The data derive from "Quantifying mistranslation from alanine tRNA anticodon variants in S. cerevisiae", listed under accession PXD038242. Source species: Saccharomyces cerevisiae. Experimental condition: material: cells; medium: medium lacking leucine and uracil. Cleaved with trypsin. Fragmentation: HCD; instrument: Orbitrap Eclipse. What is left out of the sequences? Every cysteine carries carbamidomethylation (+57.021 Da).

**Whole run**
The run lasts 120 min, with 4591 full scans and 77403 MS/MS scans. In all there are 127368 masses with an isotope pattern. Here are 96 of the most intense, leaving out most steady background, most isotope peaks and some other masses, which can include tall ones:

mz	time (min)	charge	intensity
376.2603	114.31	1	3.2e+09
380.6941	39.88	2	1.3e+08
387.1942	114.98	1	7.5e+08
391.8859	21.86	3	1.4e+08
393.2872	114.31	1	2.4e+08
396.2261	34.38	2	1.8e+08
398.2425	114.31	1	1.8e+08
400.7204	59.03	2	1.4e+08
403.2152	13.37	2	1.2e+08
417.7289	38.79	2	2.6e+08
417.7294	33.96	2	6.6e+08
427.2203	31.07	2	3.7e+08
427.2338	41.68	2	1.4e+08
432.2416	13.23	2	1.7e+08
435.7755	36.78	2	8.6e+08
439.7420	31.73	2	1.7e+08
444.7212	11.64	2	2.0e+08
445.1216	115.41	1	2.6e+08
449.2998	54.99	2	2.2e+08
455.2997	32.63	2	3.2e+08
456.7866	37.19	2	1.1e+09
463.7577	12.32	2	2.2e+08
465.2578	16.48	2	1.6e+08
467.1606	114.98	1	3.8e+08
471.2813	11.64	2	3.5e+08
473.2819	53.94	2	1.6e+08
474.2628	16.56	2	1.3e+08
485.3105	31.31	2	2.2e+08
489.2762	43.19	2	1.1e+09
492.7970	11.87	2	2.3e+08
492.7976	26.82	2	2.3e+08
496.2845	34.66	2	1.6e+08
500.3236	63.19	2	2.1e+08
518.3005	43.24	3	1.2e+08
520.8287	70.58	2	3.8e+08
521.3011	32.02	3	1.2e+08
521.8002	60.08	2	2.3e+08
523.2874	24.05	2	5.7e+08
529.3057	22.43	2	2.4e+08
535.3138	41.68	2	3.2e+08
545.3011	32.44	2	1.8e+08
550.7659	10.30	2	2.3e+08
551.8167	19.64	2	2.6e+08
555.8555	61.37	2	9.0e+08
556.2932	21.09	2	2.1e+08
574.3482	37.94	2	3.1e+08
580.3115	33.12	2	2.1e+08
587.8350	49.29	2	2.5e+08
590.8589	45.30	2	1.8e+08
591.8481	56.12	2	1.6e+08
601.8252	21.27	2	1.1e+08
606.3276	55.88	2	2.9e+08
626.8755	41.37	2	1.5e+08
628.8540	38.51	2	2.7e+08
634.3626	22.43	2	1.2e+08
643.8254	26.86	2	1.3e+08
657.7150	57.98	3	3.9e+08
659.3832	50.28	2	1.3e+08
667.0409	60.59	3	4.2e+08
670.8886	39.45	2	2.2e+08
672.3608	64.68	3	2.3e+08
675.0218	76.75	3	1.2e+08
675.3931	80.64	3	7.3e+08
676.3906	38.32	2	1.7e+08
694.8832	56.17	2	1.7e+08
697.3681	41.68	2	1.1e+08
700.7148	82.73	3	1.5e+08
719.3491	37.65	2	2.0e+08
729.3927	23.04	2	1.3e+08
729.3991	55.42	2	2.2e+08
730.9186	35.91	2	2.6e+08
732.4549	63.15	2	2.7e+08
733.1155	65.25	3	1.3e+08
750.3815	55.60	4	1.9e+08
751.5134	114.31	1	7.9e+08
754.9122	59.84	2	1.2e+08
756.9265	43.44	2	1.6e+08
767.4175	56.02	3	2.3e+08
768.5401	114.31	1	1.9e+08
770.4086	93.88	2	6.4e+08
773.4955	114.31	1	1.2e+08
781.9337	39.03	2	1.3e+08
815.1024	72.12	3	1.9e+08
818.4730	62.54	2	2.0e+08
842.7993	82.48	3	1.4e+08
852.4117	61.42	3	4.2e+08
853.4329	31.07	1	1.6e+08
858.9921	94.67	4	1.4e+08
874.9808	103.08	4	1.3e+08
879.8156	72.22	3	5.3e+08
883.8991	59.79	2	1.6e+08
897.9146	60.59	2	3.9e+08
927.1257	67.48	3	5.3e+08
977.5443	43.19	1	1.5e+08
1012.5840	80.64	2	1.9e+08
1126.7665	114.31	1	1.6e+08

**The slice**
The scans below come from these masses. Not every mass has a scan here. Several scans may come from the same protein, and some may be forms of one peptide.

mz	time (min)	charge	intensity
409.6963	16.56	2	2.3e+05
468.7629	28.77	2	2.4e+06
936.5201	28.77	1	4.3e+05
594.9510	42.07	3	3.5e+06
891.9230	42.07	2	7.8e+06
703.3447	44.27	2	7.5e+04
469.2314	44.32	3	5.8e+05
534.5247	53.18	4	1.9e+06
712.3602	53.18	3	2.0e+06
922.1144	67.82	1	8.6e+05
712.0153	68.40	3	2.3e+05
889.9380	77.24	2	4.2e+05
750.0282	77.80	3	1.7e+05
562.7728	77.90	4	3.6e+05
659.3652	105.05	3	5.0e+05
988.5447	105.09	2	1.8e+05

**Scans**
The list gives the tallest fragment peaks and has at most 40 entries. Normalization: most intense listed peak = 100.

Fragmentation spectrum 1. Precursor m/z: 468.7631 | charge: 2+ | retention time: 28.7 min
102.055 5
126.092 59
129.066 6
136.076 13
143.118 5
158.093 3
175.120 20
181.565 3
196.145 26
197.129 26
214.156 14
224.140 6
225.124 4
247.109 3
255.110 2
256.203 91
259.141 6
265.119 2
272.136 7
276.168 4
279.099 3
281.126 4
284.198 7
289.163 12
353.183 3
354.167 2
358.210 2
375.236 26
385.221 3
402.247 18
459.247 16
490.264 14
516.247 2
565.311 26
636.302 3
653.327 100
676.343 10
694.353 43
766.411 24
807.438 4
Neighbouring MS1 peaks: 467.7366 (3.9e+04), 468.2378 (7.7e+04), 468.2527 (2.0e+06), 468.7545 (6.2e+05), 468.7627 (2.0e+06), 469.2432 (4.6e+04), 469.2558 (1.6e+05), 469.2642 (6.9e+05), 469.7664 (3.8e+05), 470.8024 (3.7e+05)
Labelled peaks:
y_1 +R: 175.120
y_2 +T: 276.168
y_3 +V: 375.236
y_4 +D: 490.264
y_5 +Y: 653.327
y_6 +I: 766.411
b_2 +K(ac)I: 284.198
y_1-17: 158.093
y_2-17: 259.141
y_3-17: 358.210
y_5-17: 636.302
a_1: 143.118
a_2: 256.203
int YD: 279.099
immonium K(ac)-17: 126.092
immonium Y: 136.076
Peptide candidates:
1. K(ac)IYDVTR, probability 0.99
From: Ceramide very long chain fatty acid hydroxylase SCS7 (SCS7, Q03529)

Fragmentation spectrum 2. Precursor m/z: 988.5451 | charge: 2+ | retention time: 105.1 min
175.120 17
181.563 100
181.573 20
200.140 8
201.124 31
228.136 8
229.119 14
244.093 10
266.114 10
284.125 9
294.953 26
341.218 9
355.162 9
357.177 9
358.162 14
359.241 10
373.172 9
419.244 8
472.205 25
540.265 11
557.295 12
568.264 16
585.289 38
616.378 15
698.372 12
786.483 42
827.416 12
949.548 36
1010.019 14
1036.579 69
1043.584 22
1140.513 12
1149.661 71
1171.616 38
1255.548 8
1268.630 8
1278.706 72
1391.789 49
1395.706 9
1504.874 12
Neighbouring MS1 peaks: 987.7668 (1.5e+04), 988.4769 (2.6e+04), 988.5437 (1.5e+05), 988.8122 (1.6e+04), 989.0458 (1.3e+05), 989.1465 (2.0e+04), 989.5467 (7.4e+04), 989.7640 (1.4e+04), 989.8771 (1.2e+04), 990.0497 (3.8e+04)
Labelled peaks:
y_1 +R: 175.120
y_3 +AI: 359.241
y_5 +SK(ac): 616.378
y_7 +GL: 786.483
y_8 +Y: 949.548
y_9 +S: 1036.579
y_10 +L: 1149.661
y_11 +E: 1278.706
y_12 +L: 1391.789
y_13 +L: 1504.874
b_2 +DL: 229.119
b_3 +E: 358.162
b_4 +N: 472.205
b_5 +L: 585.289
b_6 +L: 698.372
b_7 +E: 827.416
b_5-17: 568.264
a_2: 201.124
a_5: 557.295
int NL-28: 200.140
int NL: 228.136
int EN: 244.093
int NLL: 341.218
int LEN: 357.177
Peptide candidates:
1. DLENLLELSYGLSK(ac)AIR, probability 0.99
From: Inactive metallocarboxypeptidase ECM14 (ECM14, P38836)

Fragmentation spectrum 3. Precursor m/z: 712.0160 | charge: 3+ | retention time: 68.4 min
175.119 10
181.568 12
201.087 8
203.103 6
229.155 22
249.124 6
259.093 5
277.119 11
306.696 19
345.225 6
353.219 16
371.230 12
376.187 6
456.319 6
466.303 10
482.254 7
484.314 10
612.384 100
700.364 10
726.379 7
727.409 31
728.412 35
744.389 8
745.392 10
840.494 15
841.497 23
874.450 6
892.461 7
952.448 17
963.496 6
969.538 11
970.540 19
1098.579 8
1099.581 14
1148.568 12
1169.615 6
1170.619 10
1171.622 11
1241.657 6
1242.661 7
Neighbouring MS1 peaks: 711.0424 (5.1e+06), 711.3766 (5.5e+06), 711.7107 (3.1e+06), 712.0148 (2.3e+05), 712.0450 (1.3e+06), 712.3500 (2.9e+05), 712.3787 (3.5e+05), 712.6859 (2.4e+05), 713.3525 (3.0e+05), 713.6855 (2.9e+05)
Labelled peaks:
y_1 +R: 175.119
y_2 +K(ac): 345.225
y_7: 952.448
y_9 +PV: 1148.568
b_2 +FE: 277.119
b_3 +V: 376.187
a_2: 249.124
Peptide candidates:
1. FEVVGGYFSPVSDNYQK(ac)R, probability 0.90
From: Nicotinamide/nicotinic acid mononucleotide adenylyltransferase 2 (NMA2, P53204)

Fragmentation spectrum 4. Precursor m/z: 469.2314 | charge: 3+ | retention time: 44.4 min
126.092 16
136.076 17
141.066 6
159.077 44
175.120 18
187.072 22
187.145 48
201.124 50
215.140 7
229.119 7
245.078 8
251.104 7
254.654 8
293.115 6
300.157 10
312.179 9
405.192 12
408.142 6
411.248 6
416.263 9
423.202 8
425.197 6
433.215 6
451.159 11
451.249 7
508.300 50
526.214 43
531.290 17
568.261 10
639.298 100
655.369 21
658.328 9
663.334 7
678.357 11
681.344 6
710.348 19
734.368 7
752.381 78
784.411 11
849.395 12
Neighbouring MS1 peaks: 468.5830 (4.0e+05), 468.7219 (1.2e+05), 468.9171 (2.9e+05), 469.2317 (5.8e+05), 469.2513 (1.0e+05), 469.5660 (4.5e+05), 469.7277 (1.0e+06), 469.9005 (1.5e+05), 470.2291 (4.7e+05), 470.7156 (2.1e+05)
Labelled peaks:
y_1 +R: 175.120
y_2 +H: 312.179
y_3 +V: 411.248
y_4 +P: 508.300
y_4(2+): 254.654
y_5 +F: 655.369
y_6 +E: 784.411
b_2 +TI: 215.140
a_2: 187.145
int EDY: 408.142
immonium Y: 136.076
Peptide candidates:
1. TIEDYEFPVHR, probability 0.99
From: Nicotinamide/nicotinic acid mononucleotide adenylyltransferase 2 (NMA2, P53204)

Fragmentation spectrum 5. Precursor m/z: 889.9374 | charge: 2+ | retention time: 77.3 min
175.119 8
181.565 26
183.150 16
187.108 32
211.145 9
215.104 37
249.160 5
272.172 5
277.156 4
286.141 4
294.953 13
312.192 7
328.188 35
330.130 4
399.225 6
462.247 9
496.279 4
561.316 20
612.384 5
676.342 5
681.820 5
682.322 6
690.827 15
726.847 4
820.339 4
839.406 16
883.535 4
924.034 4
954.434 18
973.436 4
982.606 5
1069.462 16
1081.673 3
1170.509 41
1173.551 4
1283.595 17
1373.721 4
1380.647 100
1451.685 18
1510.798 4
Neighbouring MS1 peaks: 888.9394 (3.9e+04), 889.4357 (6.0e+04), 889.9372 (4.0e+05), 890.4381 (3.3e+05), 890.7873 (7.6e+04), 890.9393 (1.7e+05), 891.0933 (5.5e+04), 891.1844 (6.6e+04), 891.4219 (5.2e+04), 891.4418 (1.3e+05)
Labelled peaks:
y_1 +R: 175.119
y_3 +WT: 462.247
y_4 +V: 561.316
y_5 +D: 676.342
y_6 +Y: 839.406
y_7 +D: 954.434
y_8 +D: 1069.462
y_9 +T: 1170.509
y_10 +L: 1283.595
y_11 +P: 1380.647
y_11(2+): 690.827
y_12 +A: 1451.685
b_2 +DV: 215.104
b_3 +I: 328.188
b_4 +A: 399.225
b_5 +P: 496.279
y_11-18(2+): 681.820
a_2: 187.108
int PL-28: 183.150
int PL: 211.145
int PLT: 312.192
y_11-18(2+) iso1: 682.322
Peptide candidates:
1. DVIAPLTDDYDVWTR, probability 0.99
From: Inactive metallocarboxypeptidase ECM14 (ECM14, P38836)

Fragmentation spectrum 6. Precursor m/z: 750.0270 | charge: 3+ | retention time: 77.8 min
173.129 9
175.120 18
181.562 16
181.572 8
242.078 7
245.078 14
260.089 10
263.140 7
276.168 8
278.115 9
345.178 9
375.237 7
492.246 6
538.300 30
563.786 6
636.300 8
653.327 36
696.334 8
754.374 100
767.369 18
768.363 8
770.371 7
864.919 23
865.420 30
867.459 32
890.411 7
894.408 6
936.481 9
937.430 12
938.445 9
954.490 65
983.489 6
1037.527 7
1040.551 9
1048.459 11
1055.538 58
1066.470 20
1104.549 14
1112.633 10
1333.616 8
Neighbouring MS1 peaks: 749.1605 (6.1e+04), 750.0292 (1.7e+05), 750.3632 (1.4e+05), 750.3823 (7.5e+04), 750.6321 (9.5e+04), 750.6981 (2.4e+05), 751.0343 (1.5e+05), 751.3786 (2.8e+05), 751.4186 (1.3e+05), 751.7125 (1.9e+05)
Labelled peaks:
y_1 +R: 175.120
y_6: 890.411
y_11: 1333.616
y_16(2+): 864.919
b_3 +GSD: 260.089
b_3-18: 242.078
y_16(2+) iso1: 865.420
Peptide candidates:
1. GSDIFPGLGAGSALDFMYHHR, probability 0.90
From: Inactive metallocarboxypeptidase ECM14 (ECM14, P38836)

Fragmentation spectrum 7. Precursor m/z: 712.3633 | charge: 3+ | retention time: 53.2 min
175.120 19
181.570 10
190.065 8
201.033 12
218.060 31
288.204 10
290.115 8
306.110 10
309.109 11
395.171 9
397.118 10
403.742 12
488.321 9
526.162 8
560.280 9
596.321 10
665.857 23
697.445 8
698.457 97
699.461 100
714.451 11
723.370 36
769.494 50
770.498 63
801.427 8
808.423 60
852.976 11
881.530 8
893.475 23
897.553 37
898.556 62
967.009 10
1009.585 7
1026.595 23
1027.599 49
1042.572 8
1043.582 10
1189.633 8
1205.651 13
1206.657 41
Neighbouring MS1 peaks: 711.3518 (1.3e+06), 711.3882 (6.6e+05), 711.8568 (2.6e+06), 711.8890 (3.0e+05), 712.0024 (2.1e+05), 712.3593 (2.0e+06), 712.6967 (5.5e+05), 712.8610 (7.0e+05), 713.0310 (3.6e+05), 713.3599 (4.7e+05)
Labelled peaks:
y_1 +R: 175.120
y_6(2+): 403.742
y_10(2+): 665.857
y_11(2+) +D: 723.370
y_12(2+) +K(ac): 808.423
y_13(2+) +K(ac): 893.475
y_14(2+) +F: 967.009
Peptide candidates:
1. SDFK(ac)K(ac)DFYVDQIHRPR, probability 0.40
From: Ceramide very long chain fatty acid hydroxylase SCS7 (SCS7, Q03529), if the peptide is right

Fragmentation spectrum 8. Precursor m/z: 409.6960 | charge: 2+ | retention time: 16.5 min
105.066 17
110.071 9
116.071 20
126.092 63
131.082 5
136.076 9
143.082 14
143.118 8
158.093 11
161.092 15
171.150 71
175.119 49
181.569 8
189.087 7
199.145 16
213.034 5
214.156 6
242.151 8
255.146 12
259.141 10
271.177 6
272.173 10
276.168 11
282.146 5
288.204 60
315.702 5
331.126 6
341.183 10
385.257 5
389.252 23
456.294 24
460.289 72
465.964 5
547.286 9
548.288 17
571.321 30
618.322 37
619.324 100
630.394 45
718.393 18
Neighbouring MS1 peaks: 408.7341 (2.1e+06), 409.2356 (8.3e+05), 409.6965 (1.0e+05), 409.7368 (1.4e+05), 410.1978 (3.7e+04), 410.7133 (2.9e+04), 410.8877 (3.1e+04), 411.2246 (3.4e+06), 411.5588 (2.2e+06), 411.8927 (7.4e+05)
Labelled peaks:
y_1 +R: 175.119
y_2 +P: 272.173
y_3 +L: 385.257
y_4 +A: 456.294
y_5 +D: 571.321
y_1-17: 158.093
y_2-17: 255.146
Peptide candidates:
1. SCDALPR, probability 0.99
From: Inactive metallocarboxypeptidase ECM14 (ECM14, P38836)

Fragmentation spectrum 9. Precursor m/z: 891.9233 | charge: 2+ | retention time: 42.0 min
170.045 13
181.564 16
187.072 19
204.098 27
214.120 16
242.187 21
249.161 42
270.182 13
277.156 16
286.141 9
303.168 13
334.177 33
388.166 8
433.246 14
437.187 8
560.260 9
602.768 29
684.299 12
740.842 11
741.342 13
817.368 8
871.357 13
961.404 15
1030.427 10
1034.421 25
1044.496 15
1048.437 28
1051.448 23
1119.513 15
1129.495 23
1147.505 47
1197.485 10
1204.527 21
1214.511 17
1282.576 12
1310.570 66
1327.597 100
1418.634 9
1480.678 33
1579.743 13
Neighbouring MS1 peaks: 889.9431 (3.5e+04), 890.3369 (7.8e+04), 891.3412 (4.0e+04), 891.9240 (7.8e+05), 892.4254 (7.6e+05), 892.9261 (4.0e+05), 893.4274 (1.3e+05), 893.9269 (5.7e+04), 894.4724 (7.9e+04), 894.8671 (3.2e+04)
Labelled peaks:
y_2 +NA: 204.098
y_3 +V: 303.168
b_2 +LY: 277.156
b_3 +C: 437.187
b_7: 961.404
b_8 +S: 1048.437
b_9 +V: 1147.505
b_10 +Y: 1310.570
b_11 +K(ac): 1480.678
b_11(2+): 740.842
b_12 +V: 1579.743
y_2-17: 187.072
y_3-17: 286.141
b_8-18: 1030.427
b_9-18: 1129.495
a_2: 249.161
a_9: 1119.513
a_10: 1282.576
int VN: 214.120
int K(ac)V-28: 242.187
int K(ac)V: 270.182
int YK(ac): 334.177
int CGK(ac): 388.166
int VYK(ac): 433.246
b_11(2+) iso1: 741.342
Peptide candidates:
1. LYCGK(ac)CHSVYK(ac)VNA, probability 0.90
From: Ubiquitin-ribosomal protein eS31 fusion protein (RPS31, P05759)

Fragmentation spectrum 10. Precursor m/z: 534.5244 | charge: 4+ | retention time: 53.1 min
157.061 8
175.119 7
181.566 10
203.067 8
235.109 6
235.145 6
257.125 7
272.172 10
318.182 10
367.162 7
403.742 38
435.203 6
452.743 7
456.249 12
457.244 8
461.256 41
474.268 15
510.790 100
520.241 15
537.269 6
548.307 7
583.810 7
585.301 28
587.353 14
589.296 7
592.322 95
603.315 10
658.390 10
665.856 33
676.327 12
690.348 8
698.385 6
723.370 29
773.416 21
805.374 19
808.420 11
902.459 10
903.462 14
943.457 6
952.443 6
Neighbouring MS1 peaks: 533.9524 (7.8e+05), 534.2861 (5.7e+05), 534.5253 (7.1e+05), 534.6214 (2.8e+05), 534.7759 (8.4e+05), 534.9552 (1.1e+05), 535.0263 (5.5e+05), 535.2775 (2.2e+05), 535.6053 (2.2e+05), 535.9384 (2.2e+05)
Labelled peaks:
y_1 +R: 175.119
y_2 +P: 272.172
y_6(2+): 403.742
y_7(2+) +D: 461.256
y_8(2+) +V: 510.790
y_9(2+) +Y: 592.322
y_10(2+) +F: 665.856
y_11(2+) +D: 723.370
y_12(2+) +K(ac): 808.420
b_2 +SD: 203.067
b_4 +FK(ac): 520.241
b_5 +K(ac): 690.348
b_6 +D: 805.374
b_7 +F: 952.443
y_4-17: 548.307
y_7-17(2+): 452.743
y_9-17(2+): 583.810
int FK(ac): 318.182
int K(ac)K(ac)D: 456.249
int DFK(ac)K(ac): 603.315
Peptide candidates:
1. SDFK(ac)K(ac)DFYVDQIHRPR, probability 0.65
From: Ceramide very long chain fatty acid hydroxylase SCS7 (SCS7, Q03529), if the peptide is right

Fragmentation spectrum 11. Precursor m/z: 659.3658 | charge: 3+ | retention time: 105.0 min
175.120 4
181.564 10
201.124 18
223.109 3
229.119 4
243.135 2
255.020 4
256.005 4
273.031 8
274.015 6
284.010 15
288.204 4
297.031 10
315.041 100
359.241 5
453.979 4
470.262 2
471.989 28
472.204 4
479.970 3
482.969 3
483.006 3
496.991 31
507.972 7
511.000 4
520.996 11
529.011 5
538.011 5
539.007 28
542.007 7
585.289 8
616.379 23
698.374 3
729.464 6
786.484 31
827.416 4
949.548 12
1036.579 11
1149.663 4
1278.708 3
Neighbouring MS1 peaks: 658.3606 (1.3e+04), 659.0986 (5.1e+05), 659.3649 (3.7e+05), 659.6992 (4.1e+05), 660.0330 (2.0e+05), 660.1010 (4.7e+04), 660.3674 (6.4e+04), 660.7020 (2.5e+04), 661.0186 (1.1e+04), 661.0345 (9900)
The same neutral mass as scan 2, at another charge and at about the same time. The peaks in common include that scan's y_1, y_3, y_5, y_7, y_8, y_9, y_10 and y_11.
Labelled peaks:
y_1 +R: 175.120
y_2 +I: 288.204
y_3 +A: 359.241
y_5 +SK(ac): 616.379
y_6 +L: 729.464
y_7 +G: 786.484
y_8 +Y: 949.548
y_9 +S: 1036.579
y_10 +L: 1149.663
y_11 +E: 1278.708
b_2 +DL: 229.119
b_4 +EN: 472.204
b_5 +L: 585.289
b_6 +L: 698.374
b_7 +E: 827.416
a_2: 201.124
int LENL: 470.262
Peptide candidates:
1. DLENLLELSYGLSK(ac)AIR, probability 0.99
From: Inactive metallocarboxypeptidase ECM14 (ECM14, P38836)

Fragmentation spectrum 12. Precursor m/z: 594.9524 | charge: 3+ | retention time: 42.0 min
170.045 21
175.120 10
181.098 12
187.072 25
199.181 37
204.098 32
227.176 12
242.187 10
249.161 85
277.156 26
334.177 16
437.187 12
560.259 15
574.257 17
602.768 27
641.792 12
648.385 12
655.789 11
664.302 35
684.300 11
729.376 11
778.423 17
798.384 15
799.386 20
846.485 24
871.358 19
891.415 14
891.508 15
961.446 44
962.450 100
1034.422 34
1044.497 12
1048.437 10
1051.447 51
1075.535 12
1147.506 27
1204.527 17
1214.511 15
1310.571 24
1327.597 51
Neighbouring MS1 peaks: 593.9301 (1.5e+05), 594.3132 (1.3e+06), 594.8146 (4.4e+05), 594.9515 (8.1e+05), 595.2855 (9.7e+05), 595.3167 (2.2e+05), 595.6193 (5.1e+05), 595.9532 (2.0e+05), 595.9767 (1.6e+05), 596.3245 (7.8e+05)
Same neutral mass as scan 9, in a different charge state and at about the same time. Recurring here: scan 9's b_2, b_3, b_8, b_9, b_10 and y_2.
Labelled peaks:
y_2 +NA: 204.098
b_2 +LY: 277.156
b_3 +C: 437.187
b_8: 1048.437
b_9 +V: 1147.506
b_9(2+): 574.257
b_10 +Y: 1310.571
b_10(2+): 655.789
y_2-17: 187.072
a_2: 249.161
Peptide candidates:
1. LYCGK(ac)CHSVYK(ac)VNA, probability 0.90
From: Ubiquitin-ribosomal protein eS31 fusion protein (RPS31, P05759)

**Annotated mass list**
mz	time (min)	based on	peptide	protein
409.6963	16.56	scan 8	SCDALPR	ECM14
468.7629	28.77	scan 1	K(ac)IYDVTR	SCS7
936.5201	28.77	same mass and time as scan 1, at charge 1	K(ac)IYDVTR	SCS7
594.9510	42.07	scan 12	LYCGK(ac)CHSVYK(ac)VNA	RPS31
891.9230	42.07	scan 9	LYCGK(ac)CHSVYK(ac)VNA	RPS31
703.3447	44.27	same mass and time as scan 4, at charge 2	TIEDYEFPVHR	NMA2
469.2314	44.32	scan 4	TIEDYEFPVHR	NMA2
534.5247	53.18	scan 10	SDFK(ac)K(ac)DFYVDQIHRPR (uncertain)	SCS7, if the peptide is right
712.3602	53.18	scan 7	SDFK(ac)K(ac)DFYVDQIHRPR (only a guess)	SCS7, if the peptide is right
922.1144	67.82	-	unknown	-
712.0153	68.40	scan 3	FEVVGGYFSPVSDNYQK(ac)R	NMA2
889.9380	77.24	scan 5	DVIAPLTDDYDVWTR	ECM14
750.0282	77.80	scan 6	GSDIFPGLGAGSALDFMYHHR	ECM14
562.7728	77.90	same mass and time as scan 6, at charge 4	GSDIFPGLGAGSALDFMYHHR	ECM14
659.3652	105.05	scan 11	DLENLLELSYGLSK(ac)AIR	ECM14
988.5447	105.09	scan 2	DLENLLELSYGLSK(ac)AIR	ECM14

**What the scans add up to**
- Scans 2, 5, 6, 8 and 11: 4 peptides of Inactive metallocarboxypeptidase ECM14 (ECM14, P38836). These scans cover residues 48-62, 323-346 and 363-383 of its 430 residues.
- Scans 3 and 4: 2 peptides of Nicotinamide/nicotinic acid mononucleotide adenylyltransferase 2 (NMA2, P53204). These scans cover residues 137-147 and 192-209 of its 395 residues.